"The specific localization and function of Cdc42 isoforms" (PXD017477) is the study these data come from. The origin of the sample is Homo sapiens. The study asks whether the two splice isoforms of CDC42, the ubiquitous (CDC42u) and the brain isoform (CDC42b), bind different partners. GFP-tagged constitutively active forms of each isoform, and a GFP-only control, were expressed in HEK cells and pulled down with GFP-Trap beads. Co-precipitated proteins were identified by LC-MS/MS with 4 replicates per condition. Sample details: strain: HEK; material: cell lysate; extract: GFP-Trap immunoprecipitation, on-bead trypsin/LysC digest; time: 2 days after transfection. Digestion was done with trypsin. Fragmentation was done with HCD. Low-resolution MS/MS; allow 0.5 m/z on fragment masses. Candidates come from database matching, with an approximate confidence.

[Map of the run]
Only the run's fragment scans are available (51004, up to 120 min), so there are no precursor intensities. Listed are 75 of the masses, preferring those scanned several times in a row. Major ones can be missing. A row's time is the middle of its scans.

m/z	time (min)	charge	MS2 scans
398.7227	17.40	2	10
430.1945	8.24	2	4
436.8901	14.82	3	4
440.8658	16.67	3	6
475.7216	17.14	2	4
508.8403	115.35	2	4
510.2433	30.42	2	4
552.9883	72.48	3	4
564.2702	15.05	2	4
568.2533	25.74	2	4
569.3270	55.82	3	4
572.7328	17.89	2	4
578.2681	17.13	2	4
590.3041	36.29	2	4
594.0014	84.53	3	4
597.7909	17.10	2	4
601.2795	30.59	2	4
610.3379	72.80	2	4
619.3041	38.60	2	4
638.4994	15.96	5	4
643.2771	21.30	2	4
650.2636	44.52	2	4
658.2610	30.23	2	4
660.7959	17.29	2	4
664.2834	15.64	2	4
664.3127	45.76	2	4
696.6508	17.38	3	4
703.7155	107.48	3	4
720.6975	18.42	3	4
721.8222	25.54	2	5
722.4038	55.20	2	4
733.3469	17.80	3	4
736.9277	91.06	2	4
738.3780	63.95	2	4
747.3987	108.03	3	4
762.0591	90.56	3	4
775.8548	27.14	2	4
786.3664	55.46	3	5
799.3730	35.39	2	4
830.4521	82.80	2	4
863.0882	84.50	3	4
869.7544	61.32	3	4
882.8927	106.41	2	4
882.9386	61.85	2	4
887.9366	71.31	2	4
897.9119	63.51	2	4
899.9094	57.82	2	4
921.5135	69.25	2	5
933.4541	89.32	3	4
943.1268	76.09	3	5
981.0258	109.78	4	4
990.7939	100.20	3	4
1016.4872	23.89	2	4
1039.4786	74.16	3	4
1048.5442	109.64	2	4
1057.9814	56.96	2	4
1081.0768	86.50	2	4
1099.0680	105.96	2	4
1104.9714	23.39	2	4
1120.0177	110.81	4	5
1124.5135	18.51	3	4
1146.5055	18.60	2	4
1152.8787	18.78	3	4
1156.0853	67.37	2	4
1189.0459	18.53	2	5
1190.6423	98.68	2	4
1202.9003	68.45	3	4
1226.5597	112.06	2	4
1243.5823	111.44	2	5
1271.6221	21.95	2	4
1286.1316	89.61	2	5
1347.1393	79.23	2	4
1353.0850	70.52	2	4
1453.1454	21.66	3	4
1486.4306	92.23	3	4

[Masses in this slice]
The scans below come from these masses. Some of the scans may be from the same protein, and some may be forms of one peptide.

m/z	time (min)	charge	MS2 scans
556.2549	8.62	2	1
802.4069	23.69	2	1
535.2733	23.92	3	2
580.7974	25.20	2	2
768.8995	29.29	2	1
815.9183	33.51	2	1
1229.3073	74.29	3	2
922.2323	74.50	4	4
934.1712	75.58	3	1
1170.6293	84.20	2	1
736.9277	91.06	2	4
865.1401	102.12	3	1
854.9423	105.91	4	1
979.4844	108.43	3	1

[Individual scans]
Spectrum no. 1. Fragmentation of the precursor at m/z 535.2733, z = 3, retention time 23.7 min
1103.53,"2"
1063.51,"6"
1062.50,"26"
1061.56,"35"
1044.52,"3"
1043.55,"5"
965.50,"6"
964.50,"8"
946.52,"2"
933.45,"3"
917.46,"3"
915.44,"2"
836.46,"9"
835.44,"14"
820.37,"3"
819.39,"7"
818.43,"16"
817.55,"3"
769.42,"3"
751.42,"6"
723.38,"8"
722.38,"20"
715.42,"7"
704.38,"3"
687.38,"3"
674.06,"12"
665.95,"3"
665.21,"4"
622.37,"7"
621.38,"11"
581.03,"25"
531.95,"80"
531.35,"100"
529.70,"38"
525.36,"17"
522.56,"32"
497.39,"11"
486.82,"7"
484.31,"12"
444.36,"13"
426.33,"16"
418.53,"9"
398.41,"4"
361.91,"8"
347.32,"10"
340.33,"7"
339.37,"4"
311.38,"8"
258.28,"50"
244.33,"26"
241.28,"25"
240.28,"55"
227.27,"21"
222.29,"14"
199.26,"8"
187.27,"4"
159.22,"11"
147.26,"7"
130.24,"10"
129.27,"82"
Fragment matches:
y(1)-H2O 129.27
y(1) 147.26
W immonium 159.22
y(2)-NH3 227.27
b(2)-H2O 240.28
y(2) 244.33
b(2) 258.28
y(5)(2+) 311.38
y(3) 347.32
y(6)(2+) 361.91
y(7)(2+) 418.53
b(3)-H2O 426.33
b(3) 444.36
y(4) 484.31
y(9)-H2O(2+) 522.56
b(4)-H2O 525.36
precursor-H2O(3+) 529.70
y(9)(2+) 531.35
y(10)(2+) 581.03
y(5) 621.38
y(11)(2+) 674.06
y(6)-H2O 704.38
y(6) 722.38
y(6) iso1 723.38
b(6)-H2O 751.42
b(6) 769.42
y(7)-H2O 817.55
y(7)-NH3 818.43
y(7)-NH3 iso1 819.39
y(7) 835.44
y(7) iso1 836.46
y(8)-H2O 946.52
y(8) 964.50
y(8) iso1 965.50
y(9)-H2O 1043.55
y(9)-H2O iso1 1044.52
y(9) 1061.56
y(9) iso1 1062.50
Candidates:
1. EKWVPEITHHCPK - 90%

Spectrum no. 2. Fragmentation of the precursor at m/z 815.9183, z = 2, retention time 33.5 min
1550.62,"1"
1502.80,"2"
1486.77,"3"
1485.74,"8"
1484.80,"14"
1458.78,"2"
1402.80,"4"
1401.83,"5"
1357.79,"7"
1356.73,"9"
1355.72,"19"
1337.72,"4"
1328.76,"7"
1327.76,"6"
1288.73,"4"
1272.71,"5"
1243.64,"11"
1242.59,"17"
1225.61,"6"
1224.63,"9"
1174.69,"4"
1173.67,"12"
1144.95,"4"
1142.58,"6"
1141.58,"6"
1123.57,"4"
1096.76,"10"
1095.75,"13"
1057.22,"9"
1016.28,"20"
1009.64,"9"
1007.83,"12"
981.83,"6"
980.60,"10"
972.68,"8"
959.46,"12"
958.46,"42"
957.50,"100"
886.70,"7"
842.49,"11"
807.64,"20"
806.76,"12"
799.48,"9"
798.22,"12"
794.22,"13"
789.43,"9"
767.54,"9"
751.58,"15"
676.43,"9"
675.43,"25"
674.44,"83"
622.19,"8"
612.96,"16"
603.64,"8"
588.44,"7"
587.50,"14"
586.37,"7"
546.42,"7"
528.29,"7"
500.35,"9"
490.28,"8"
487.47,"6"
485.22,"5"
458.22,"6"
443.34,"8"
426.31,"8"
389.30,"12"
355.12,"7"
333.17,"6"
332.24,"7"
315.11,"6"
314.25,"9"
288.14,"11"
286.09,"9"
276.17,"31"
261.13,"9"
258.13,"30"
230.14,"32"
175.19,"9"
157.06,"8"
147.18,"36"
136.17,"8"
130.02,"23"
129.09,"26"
Fragment matches:
y(1)-H2O 129.09
y(1) 147.18
b(2) 230.14
y(2)-H2O 258.13
y(2) 276.17
y(3) 389.30
b(4) 458.22
y(4) 490.28
y(10)(2+) 587.50
y(6) 674.44
y(6) iso1 675.43
y(7) 789.43
precursor-H2O(2+) 806.76
b(7) 842.49
b(8) 957.50
b(8) iso1 958.46
b(10)-H2O 1123.57
b(10) 1141.58
y(10) 1173.67
y(10) iso1 1174.69
b(11)-H2O 1224.63
b(11) 1242.59
b(11) iso1 1243.64
y(11) 1288.73
a(12) 1327.76
b(12)-H2O 1337.72
b(12) 1355.72
b(12) iso1 1356.73
y(12) 1401.83
y(12) iso1 1402.80
b(13) 1484.80
b(13) iso1 1485.74
Candidates:
1. TQIDLRDDPSTIEK - 99%

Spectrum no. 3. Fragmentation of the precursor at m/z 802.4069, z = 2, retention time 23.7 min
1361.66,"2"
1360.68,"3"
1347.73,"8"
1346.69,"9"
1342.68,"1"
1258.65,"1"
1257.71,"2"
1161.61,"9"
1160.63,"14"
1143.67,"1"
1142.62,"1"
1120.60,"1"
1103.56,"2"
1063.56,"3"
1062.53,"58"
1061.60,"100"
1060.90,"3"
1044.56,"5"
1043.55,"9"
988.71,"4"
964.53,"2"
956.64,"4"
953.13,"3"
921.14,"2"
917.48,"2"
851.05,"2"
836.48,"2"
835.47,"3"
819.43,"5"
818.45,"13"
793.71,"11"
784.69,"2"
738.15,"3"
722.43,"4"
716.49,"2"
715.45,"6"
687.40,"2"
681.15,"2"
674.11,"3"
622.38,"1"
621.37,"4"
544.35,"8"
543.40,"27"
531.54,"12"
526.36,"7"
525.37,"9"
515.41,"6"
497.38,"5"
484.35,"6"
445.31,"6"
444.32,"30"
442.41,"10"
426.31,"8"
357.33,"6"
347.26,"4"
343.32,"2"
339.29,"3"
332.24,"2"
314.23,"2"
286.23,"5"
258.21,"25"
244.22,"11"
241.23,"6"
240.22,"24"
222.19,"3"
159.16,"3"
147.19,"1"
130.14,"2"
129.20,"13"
The same neutral mass as scan 1, at another charge and at about the same time. Shared peaks include that scan's y(4), y(5), y(6), y(7), y(8), y(9), y(9)(2+) and y(11)(2+).
Fragment matches:
y(1)-H2O 129.20
y(1) 147.19
W immonium 159.16
b(2)-H2O 240.22
y(2) 244.22
b(2) 258.21
y(3) 347.26
b(3)-H2O 426.31
b(3) 444.32
b(3) iso1 445.31
y(4) 484.35
a(4) 515.41
b(4)-H2O 525.37
y(9)(2+) 531.54
b(4) 543.40
b(4) iso1 544.35
y(5) 621.37
y(11)(2+) 674.11
y(6) 722.43
y(12)(2+) 738.15
precursor-H2O(2+) 793.71
y(7)-NH3 818.45
y(7)-NH3 iso1 819.43
y(7) 835.47
y(7) iso1 836.48
y(8) 964.53
y(9)-H2O 1043.55
y(9) 1061.60
y(9) iso1 1062.53
b(9)-NH3 1103.56
b(9) 1120.60
y(10)-H2O 1142.62
y(10) 1160.63
y(10) iso1 1161.61
b(10) 1257.71
b(10) iso1 1258.65
b(11)-H2O 1342.68
y(11) 1346.69
y(11) iso1 1347.73
b(11) 1360.68
b(11) iso1 1361.66
Candidates:
1. EKWVPEITHHCPK - 90%

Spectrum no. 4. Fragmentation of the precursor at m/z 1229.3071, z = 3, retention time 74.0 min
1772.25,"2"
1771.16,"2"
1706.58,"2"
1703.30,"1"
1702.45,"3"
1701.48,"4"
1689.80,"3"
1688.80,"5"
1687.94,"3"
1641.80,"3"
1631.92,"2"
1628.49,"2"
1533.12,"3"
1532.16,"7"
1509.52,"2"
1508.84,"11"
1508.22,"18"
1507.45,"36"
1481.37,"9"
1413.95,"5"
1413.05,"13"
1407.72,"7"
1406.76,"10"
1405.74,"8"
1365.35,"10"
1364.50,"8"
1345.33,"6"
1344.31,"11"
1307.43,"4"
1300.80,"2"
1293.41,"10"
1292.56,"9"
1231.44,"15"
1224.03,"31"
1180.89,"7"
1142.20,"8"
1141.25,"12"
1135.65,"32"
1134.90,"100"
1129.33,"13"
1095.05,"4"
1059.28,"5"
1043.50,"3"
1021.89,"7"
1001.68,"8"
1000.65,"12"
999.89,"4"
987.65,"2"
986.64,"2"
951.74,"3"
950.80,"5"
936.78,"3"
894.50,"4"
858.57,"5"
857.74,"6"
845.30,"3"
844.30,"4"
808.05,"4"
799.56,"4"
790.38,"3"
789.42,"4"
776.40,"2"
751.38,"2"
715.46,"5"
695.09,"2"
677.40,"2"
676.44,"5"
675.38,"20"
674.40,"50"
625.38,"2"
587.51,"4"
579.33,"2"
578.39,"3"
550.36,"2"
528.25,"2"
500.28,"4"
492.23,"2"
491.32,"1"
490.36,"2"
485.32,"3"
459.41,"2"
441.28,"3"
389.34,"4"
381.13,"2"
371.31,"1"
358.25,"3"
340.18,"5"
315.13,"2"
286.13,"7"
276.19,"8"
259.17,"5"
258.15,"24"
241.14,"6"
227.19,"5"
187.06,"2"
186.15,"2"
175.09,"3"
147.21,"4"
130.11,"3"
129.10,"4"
Against scan 2, the neutral mass is about 2055.08 Da heavier. Shared peaks include that scan's y(1), y(2), y(3), y(4), y(6), y(7) and y(10)(2+).
Fragment matches:
y(1)-H2O 129.10
y(1) 147.21
a(2) or y(2)-H2O 258.15
y(2) 276.19
b(2) 286.13
y(3) 389.34
y(4) 490.36
y(10)(2+) 587.51
b(5) 625.38
y(6) 674.40
y(6) iso1 675.38
y(7) 789.42
y(9)-NH3 1043.50
y(20)(2+) 1129.33
y(23)(2+) 1292.56
b(13)-H2O 1508.84
y(15) 1687.94
Candidates:
1. WVPEITHHCPKTPFLLVGTQIDLRDDPSTIEK - 90%

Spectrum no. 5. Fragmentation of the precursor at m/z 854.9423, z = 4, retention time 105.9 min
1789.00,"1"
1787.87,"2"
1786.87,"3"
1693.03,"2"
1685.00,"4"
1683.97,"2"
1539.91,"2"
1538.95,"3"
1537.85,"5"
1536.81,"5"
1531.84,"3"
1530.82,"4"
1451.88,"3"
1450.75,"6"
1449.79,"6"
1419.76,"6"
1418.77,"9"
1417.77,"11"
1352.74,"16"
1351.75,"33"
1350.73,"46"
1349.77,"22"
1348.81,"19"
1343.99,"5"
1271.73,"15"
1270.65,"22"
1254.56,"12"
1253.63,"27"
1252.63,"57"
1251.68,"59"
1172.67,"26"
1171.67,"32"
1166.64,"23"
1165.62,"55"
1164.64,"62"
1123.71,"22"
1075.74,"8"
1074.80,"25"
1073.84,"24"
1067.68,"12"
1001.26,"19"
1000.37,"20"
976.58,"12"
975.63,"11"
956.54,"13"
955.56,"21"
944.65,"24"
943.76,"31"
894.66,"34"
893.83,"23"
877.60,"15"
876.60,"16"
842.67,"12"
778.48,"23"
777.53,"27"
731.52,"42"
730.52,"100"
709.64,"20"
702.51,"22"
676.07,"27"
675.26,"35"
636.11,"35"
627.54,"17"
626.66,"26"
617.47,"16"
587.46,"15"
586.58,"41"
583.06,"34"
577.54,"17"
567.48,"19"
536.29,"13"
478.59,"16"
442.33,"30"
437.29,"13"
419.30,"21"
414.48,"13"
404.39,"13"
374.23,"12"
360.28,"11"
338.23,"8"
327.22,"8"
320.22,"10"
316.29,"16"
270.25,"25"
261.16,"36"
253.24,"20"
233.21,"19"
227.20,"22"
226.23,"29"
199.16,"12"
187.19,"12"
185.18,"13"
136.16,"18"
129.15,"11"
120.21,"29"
Fragment matches:
F immonium 120.21
y(1)-H2O 129.15
Y immonium 136.16
b(2)-NH3 253.24
b(2) 270.25
y(3) 404.39
b(7)(2+) 414.48
b(5) 567.48
y(10)(2+) 583.06
y(5) 617.47
y(11)(2+) 626.66
a(6) 702.51
b(6) 730.52
b(6) iso1 731.52
y(15)(2+) 842.67
y(16)(2+) 893.83
y(17)(2+) 943.76
b(17)-H2O(2+) 975.63
y(18)(2+) 1000.37
y(9) 1067.68
y(19)(2+) 1073.84
b(19)-H2O(2+) 1074.80
y(10) 1164.64
y(10) iso1 1165.62
y(21)-H2O(2+) 1171.67
y(11) 1251.68
y(11) iso1 1252.63
y(12) 1350.73
y(12) iso1 1351.75
y(13) 1449.79
y(13) iso1 1450.75
y(14) 1536.81
y(14) iso1 1537.85
y(15) 1683.97
y(16) 1786.87
y(16) iso1 1787.87
Candidates:
1. LRPLSYPQ[+0.9840]TDVFLVCFSVVSPSSFENVKEK - 40%

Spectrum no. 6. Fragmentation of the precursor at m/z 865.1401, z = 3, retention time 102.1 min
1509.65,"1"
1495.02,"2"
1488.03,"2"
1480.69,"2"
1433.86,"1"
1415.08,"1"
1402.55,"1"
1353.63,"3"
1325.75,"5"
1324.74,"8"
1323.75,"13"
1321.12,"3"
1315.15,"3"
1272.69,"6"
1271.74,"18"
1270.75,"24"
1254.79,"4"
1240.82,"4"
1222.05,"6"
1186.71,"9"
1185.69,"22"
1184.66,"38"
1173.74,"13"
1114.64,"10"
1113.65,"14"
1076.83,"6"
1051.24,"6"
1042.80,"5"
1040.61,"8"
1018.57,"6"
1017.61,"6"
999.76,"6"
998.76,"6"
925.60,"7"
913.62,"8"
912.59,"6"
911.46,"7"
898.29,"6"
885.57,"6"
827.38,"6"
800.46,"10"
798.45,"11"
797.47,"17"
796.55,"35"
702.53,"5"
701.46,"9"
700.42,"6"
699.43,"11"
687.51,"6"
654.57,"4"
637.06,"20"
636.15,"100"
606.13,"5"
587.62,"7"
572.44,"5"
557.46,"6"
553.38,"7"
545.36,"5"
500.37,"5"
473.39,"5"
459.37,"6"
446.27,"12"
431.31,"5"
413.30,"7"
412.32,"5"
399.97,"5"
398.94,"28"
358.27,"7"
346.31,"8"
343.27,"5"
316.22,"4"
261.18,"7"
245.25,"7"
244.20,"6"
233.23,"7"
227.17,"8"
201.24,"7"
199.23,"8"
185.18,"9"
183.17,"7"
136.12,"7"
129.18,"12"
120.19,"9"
Fragment matches:
Y immonium 136.12
y(4)(2+) 244.20
b(4) 473.39
b(10)(2+) 557.46
y(11)(2+) 636.15
y(6) 687.51
b(6) 701.46
b(6) iso1 702.53
y(7) 800.46
b(8) 885.57
y(8) 913.62
b(10) 1113.65
b(10) iso1 1114.64
y(10) 1173.74
y(11) 1270.75
y(11) iso1 1271.74
b(12) 1323.75
b(12) iso1 1324.74
Candidates:
1. VNMKDLPSLDPLPPYILAEAQLR - 99%

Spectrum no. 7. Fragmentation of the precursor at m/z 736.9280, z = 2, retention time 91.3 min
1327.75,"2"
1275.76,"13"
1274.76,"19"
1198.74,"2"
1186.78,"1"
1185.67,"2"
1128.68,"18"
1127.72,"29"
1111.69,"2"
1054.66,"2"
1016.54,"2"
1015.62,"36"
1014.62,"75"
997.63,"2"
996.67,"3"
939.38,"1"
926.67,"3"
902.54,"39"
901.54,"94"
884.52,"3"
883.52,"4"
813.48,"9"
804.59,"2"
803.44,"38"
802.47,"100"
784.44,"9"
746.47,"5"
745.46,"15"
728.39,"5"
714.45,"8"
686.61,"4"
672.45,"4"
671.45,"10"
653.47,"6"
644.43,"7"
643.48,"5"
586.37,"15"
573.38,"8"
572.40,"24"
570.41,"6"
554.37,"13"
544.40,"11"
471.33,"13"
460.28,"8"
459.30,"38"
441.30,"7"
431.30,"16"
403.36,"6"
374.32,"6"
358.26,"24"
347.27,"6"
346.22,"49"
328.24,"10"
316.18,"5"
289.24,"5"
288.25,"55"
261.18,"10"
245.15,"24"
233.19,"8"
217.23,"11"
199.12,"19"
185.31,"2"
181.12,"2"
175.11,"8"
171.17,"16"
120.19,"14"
Fragment matches:
F immonium 120.19
a(2) 171.17
y(1) 175.11
b(2)-H2O 181.12
b(2) 199.12
y(2) 288.25
b(3)-H2O 328.24
b(3) 346.22
y(3) 403.36
a(4) 431.30
b(4)-H2O 441.30
b(4) 459.30
b(4) iso1 460.28
a(5) 544.40
b(5)-H2O 554.37
b(5) 572.40
b(5) iso1 573.38
a(6) 643.48
y(5) 644.43
b(6)-H2O 653.47
b(6) 671.45
b(6) iso1 672.45
y(12)(2+) 686.61
y(6) 745.46
y(6) iso1 746.47
y(7)-H2O 784.44
y(7) 802.47
y(7) iso1 803.44
y(8)-H2O 883.52
y(8) 901.54
y(8) iso1 902.54
y(9)-H2O 996.67
y(9) 1014.62
y(9) iso1 1015.62
y(10) 1127.72
y(10) iso1 1128.68
b(11) 1185.67
b(11) iso1 1186.78
y(11) 1274.76
y(11) iso1 1275.76
Candidates:
1. TPFLLVGTQIDLR - 99%

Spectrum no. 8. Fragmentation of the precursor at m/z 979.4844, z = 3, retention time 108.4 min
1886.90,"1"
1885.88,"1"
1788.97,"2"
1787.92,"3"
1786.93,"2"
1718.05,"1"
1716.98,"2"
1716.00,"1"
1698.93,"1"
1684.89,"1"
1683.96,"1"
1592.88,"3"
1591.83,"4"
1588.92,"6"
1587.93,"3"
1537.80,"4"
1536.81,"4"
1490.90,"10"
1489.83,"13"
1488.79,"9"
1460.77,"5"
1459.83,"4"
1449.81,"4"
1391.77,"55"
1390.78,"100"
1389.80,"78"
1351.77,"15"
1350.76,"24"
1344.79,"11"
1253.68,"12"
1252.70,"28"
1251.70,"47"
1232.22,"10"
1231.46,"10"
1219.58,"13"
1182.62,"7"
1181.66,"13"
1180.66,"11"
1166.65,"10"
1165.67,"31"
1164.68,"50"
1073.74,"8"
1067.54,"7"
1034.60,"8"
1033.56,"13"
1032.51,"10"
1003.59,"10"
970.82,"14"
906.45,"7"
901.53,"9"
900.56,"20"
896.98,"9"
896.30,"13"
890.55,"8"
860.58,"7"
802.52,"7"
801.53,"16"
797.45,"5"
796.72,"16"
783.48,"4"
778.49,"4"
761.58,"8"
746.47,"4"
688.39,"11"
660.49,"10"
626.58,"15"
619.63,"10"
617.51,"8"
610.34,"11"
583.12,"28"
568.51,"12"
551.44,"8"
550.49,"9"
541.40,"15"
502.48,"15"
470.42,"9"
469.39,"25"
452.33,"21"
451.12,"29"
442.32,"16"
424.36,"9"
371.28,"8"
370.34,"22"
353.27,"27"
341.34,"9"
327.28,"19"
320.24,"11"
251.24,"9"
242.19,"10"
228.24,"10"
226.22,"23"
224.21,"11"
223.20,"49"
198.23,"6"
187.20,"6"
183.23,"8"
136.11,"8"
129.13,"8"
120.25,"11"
Fragment matches:
F immonium 120.25
y(1)-H2O 129.13
Y immonium 136.11
a(2) 223.20
b(2) 251.24
a(3) 320.24
y(10)(2+) 583.12
y(5) 617.51
y(11)(2+) 626.58
y(6) 746.47
y(24)(3+) 896.30
b(9)-H2O 1033.56
b(9)-H2O iso1 1034.60
y(9) 1067.54
y(19)(2+) 1073.74
y(10) 1164.68
y(10) iso1 1165.67
y(21)(2+) 1180.66
y(22)(2+) 1231.46
y(11) 1251.70
y(11) iso1 1252.70
y(12) 1350.76
y(12) iso1 1351.77
y(13) 1449.81
y(14) 1536.81
y(14) iso1 1537.80
y(15) 1683.96
y(15) iso1 1684.89
y(16) 1786.93
y(16) iso1 1787.92
y(17) 1885.88
y(17) iso1 1886.90
Candidates:
1. SYPQTDVFLVCFSVVSPSSFENVKEK - 90%

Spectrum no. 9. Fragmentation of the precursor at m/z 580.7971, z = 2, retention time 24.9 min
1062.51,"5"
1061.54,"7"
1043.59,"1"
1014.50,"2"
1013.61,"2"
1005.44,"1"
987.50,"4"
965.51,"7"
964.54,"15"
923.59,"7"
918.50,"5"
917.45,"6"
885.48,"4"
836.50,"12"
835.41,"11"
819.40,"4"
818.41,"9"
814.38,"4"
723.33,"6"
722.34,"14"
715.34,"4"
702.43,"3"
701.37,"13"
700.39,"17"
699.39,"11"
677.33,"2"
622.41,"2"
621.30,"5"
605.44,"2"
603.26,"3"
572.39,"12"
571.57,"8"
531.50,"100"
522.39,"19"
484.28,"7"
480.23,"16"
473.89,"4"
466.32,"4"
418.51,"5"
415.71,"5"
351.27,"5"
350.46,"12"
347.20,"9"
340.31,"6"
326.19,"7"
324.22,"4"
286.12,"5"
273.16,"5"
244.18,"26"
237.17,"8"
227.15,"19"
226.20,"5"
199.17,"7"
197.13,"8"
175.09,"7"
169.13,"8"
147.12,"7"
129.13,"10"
Relative to scan 1, the neutral mass is about 443.22 Da lighter. The peaks in common include that scan's y(3), y(4), y(5), y(6), y(7), y(8), y(9) and y(9)(2+). Shifted by that mass: scan 1's b(6) to 326.19 (b(3) here).
Fragment matches:
y(1)-H2O 129.13
y(1) 147.12
a(2) 169.13
b(2) 197.13
y(2)-H2O 226.20
y(2)-NH3 227.15
y(2) 244.18
b(3) 326.19
y(3) 347.20
y(4)-H2O 466.32
y(4) 484.28
b(5)-H2O or y(9)-H2O(2+) 522.39
y(9)(2+) 531.50
y(5)-H2O 603.26
y(5) 621.30
y(5) iso1 622.41
b(6) 677.33
y(6) 722.34
y(6) iso1 723.33
b(7) 814.38
y(7)-NH3 818.41
y(7)-NH3 iso1 819.40
y(7) 835.41
b(8) 917.45
y(8) 964.54
y(8) iso1 965.51
b(9) 1014.50
y(9)-H2O 1043.59
y(9) 1061.54
y(9) iso1 1062.51
Candidates:
1. VPEITHHCPK - 90%

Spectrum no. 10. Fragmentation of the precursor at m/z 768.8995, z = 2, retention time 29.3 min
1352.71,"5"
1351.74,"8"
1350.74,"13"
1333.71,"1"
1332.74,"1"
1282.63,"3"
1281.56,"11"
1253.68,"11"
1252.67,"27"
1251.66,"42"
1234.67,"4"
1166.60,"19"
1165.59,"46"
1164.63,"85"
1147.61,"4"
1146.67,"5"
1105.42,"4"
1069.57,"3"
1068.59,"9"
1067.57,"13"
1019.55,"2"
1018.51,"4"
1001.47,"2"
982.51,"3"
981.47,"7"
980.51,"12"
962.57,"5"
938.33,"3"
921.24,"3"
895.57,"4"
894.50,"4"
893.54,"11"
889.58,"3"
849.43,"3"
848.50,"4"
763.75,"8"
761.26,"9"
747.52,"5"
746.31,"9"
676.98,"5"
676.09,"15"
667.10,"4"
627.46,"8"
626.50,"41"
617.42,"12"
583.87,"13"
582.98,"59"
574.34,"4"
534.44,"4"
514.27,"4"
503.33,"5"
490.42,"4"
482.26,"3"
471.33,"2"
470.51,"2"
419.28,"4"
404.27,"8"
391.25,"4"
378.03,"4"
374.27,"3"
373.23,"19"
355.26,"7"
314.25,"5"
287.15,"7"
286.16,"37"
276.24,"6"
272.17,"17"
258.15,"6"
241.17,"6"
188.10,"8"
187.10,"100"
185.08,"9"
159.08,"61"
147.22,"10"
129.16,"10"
Relative to scan 8, the neutral mass is about 1399.65 Da lighter. The peaks in common include that scan's y(5), y(6), y(9), y(10), y(10)(2+), y(11), y(11)(2+) and y(12).
Fragment matches:
y(1)-H2O 129.16
y(1) 147.22
a(2) 159.08
b(2) 187.10
y(2) 276.24
b(3) 286.16
b(4)-H2O 355.26
b(4) 373.23
b(4) iso1 374.27
y(3) 404.27
y(4) 503.33
y(9)(2+) 534.44
y(10)(2+) 582.98
y(5) 617.42
y(11)(2+) 626.50
y(12)(2+) 676.09
y(6) 746.31
y(7) 893.54
y(7) iso1 894.50
y(8)-H2O 962.57
y(8) 980.51
y(8) iso1 981.47
y(9) 1067.57
y(9) iso1 1068.59
y(10)-H2O 1146.67
y(10) 1164.63
y(10) iso1 1165.59
y(11)-NH3 1234.67
y(11) 1251.66
y(11) iso1 1252.67
y(12)-H2O 1332.74
y(12) 1350.74
y(12) iso1 1351.74
Candidates:
1. SVVSPSSFENVKEK - 99%

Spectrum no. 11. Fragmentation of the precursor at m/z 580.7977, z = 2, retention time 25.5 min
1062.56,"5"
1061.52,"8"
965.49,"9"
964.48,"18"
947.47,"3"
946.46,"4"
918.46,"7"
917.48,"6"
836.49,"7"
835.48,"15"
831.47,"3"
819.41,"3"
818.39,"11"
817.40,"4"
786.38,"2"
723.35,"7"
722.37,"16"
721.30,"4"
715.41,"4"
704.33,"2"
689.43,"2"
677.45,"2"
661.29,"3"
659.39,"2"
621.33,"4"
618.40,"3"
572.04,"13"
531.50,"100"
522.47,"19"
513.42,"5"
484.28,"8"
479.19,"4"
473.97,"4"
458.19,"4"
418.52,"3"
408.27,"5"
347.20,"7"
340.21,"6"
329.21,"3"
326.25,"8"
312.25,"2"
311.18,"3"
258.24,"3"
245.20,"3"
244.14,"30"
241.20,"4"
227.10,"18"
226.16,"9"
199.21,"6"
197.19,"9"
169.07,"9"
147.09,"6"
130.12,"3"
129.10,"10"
Same precursor as scan 9. Recurring here: scan 9's y(3), y(4), y(5), y(6), y(7), y(8), y(9) and y(9)(2+).
Fragment matches:
y(1)-H2O 129.10
y(1) 147.09
a(2) 169.07
b(2) 197.19
y(2)-H2O 226.16
y(2)-NH3 227.10
y(2) 244.14
y(5)(2+) 311.18
b(3) 326.25
y(3)-H2O 329.21
y(3) 347.20
y(4) 484.28
y(9)(2+) 531.50
precursor-H2O(2+) 572.04
y(5) 621.33
b(6)-H2O 659.39
b(6) 677.45
y(6)-H2O 704.33
y(6) 722.37
y(6) iso1 723.35
y(7)-H2O 817.40
y(7)-NH3 818.39
y(7)-NH3 iso1 819.41
y(7) 835.48
y(7) iso1 836.49
b(8) 917.48
y(8)-H2O 946.46
y(8) 964.48
y(8) iso1 965.49
y(9) 1061.52
y(9) iso1 1062.56
Candidates:
1. VPEITHHCPK - 90%

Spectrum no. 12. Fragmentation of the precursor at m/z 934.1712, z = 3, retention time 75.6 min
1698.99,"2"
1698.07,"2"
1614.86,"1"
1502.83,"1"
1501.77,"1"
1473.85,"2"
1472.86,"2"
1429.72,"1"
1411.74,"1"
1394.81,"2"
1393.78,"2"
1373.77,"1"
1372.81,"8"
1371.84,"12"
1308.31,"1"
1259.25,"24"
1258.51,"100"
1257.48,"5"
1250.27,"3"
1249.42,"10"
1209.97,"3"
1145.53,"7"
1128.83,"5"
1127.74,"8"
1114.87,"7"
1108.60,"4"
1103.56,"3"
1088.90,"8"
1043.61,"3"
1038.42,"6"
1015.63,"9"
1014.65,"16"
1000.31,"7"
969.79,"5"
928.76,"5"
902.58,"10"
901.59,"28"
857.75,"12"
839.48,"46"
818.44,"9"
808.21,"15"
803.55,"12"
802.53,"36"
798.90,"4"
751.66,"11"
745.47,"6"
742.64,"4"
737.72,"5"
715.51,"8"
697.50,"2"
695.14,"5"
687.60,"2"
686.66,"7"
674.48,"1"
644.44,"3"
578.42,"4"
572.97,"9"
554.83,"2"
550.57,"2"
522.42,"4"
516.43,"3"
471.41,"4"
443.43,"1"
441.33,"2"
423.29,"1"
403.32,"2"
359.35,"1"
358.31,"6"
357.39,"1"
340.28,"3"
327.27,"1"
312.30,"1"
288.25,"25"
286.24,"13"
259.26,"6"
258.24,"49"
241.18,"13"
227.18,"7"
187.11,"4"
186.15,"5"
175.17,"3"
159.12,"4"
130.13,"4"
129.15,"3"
Compared with scan 7, this peptide measures about 1327.65 Da heavier. Recurring here: that scan's y(2), y(3), y(5), y(6), y(7), y(8), y(9) and y(10).
Fragment matches:
y(1) 175.17
a(2) 258.24
b(2) 286.24
y(2) 288.25
y(3) 403.32
y(4) 516.43
y(5) 644.44
b(12)(2+) 715.51
y(6) 745.47
y(7) 802.53
y(7) iso1 803.55
y(22)(3+) 839.48
y(8) 901.59
y(8) iso1 902.58
y(17)(2+) 969.79
b(17)(2+) 1000.31
y(9) 1014.65
y(9) iso1 1015.63
y(19)(2+) 1088.90
b(9) 1103.56
y(10) 1127.74
y(10) iso1 1128.83
y(21)(2+) 1209.97
y(22)-H2O(2+) 1249.42
b(22)(2+) 1257.48
y(22)(2+) 1258.51
y(12) 1371.84
y(12) iso1 1372.81
b(12) 1429.72
y(13) 1472.86
y(13) iso1 1473.85
y(15) 1698.07
y(15) iso1 1698.99
Candidates:
1. WVPEITHHCPKTPFLLVGTQIDLR - 90%

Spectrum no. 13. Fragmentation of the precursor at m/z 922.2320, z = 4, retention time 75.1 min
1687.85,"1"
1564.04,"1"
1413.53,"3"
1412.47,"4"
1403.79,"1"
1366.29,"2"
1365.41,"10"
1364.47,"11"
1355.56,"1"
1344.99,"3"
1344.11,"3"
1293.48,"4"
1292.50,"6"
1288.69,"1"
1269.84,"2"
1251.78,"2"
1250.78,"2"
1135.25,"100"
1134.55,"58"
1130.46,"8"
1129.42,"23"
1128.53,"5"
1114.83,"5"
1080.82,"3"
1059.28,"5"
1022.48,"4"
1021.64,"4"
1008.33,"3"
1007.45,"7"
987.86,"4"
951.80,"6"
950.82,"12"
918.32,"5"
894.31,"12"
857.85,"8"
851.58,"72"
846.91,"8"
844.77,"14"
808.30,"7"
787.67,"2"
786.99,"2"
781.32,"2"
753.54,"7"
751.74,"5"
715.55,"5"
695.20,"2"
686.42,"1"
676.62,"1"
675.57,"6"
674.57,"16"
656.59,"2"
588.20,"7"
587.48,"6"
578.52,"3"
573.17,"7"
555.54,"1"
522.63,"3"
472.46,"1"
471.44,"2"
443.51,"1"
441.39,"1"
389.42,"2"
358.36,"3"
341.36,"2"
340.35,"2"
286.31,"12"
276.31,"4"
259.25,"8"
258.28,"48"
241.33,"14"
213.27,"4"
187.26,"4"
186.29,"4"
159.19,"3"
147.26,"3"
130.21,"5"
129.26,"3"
Same neutral mass as scan 4, at another charge. The peaks in common include that scan's b(2), y(1), y(2), y(6), y(10)(2+), y(15), y(20)(2+) and y(23)(2+).
Fragment matches:
y(1) 147.26
a(2) 258.28
y(2) 276.31
b(2) 286.31
y(10)(2+) 587.48
y(6) 674.57
y(6) iso1 675.57
b(12)(2+) 715.55
y(21)(3+) 786.99
y(15)(2+) 844.77
y(16)(2+) or b(15)(2+) 894.31
y(17)(2+) or b(16)(2+) 950.82
y(19)(2+) 1080.82
y(20)(2+) 1129.42
y(23)(2+) 1292.50
y(25)(2+) 1412.47
y(15) 1687.85
Candidates:
1. WVPEITHHCPKTPFLLVGTQIDLRDDPSTIEK - 90%

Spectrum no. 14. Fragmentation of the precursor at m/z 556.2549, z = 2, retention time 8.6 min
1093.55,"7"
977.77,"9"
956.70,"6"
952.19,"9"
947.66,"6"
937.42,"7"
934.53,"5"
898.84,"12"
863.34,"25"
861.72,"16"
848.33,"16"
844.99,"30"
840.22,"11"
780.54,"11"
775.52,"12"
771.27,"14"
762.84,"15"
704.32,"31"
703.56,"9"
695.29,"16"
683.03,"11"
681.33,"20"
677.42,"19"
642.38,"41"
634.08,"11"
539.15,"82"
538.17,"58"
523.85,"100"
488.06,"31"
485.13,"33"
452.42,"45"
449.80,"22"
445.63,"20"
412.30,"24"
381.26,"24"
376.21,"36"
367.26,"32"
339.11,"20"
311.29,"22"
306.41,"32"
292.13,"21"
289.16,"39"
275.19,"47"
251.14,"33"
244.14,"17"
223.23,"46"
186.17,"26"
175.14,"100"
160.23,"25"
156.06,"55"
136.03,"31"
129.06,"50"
Fragment matches:
y(1) or b(2) 175.14
y(2) 306.41
y(6)(2+) 367.26
Candidates:
1. ACFGAENLMR - 70%
2. YKSEDEANR - 5%

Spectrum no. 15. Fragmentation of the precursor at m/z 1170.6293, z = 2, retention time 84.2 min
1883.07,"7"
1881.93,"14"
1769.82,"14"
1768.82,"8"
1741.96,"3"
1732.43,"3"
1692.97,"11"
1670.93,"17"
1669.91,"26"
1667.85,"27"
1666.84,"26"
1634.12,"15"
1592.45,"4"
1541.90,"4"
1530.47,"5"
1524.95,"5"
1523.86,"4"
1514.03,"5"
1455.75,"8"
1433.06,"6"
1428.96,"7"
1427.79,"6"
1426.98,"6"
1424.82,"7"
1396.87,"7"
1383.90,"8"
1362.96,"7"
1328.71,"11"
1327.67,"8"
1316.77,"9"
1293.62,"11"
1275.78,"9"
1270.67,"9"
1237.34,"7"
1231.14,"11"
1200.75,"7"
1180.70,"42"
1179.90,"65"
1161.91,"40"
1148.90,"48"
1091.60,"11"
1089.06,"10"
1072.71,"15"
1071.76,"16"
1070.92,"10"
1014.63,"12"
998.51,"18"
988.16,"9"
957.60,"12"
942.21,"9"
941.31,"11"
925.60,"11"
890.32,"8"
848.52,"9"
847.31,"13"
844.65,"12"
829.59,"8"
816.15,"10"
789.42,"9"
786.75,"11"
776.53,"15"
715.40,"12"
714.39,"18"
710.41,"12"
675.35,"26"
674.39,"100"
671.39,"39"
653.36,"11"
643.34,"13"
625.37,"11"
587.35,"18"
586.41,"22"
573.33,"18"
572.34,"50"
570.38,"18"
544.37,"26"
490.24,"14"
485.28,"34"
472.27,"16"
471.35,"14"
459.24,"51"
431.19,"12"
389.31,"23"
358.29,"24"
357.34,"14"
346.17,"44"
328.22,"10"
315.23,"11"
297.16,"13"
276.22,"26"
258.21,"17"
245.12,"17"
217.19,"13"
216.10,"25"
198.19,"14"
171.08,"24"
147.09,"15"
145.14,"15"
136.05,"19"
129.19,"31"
Against scan 2, this peptide measures about 709.42 Da heavier. Shared peaks include that scan's y(1), y(2), y(3), y(4), y(6) and y(7). Shifted by that mass: scan 2's b(8) to 1666.84 (b(15) here).
Fragment matches:
y(1)-H2O 129.19
y(1) 147.09
a(2) 171.08
y(2)-H2O 258.21
y(2) 276.22
b(3)-H2O 328.22
b(3) 346.17
y(3) 389.31
a(4) 431.19
b(4) 459.24
y(4)-H2O 472.27
y(4) 490.24
a(5) 544.37
b(5) 572.34
b(5) iso1 573.33
a(6) 643.34
b(6)-H2O 653.36
b(6) 671.39
y(6) 674.39
y(6) iso1 675.35
b(7)-H2O 710.41
b(14)(2+) 776.53
y(7) 789.42
b(8) 829.59
b(9) 957.60
y(19)(2+) 1071.76
precursor-H2O(2+) 1161.91
y(11) 1270.67
y(12) 1383.90
a(14) 1523.86
b(15) 1666.84
b(15) iso1 1667.85
y(15) 1669.91
y(15) iso1 1670.93
y(16) 1768.82
y(17) 1881.93
y(17) iso1 1883.07
Candidates:
1. TPFLLVGTQID[Dehydrated]LRDDPSTIEK - 75%
2. TPFLLVGTQIDLRD[Dehydrated]DPSTIEK - 10%

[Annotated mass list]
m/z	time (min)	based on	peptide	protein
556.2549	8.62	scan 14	ACFGAENLMR (uncertain)	GNL3L, if the peptide is right
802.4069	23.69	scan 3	EKWVPEITHHCPK	CDC42
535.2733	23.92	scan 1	EKWVPEITHHCPK	CDC42
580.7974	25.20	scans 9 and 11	VPEITHHCPK	CDC42
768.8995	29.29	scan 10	SVVSPSSFENVKEK	CDC42
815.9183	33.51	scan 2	TQIDLRDDPSTIEK	CDC42
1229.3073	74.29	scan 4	WVPEITHHCPKTPFLLVGTQIDLRDDPSTIEK	CDC42
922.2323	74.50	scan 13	WVPEITHHCPKTPFLLVGTQIDLRDDPSTIEK	CDC42
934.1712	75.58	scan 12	WVPEITHHCPKTPFLLVGTQIDLR	CDC42
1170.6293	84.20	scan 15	TPFLLVGTQID[Dehydrated]LRDDPSTIEK (site uncertain)	CDC42
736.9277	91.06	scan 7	TPFLLVGTQIDLR	CDC42
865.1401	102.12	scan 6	VNMKDLPSLDPLPPYILAEAQLR	CTU2
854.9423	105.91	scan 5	LRPLSYPQ[+0.9840]TDVFLVCFSVVSPSSFENVKEK (only a guess)	CDC42, if the peptide is right
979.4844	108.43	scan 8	SYPQTDVFLVCFSVVSPSSFENVKEK	CDC42

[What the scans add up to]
- Scans 1, 2, 3, 4, 7, 8, 9, 10, 11, 12, 13 and 15: 9 peptides of Cell division control protein 42 homolog (CDC42, P60953). These scans cover residues 71-128 of its 191 residues. Scan 5 may belong here too.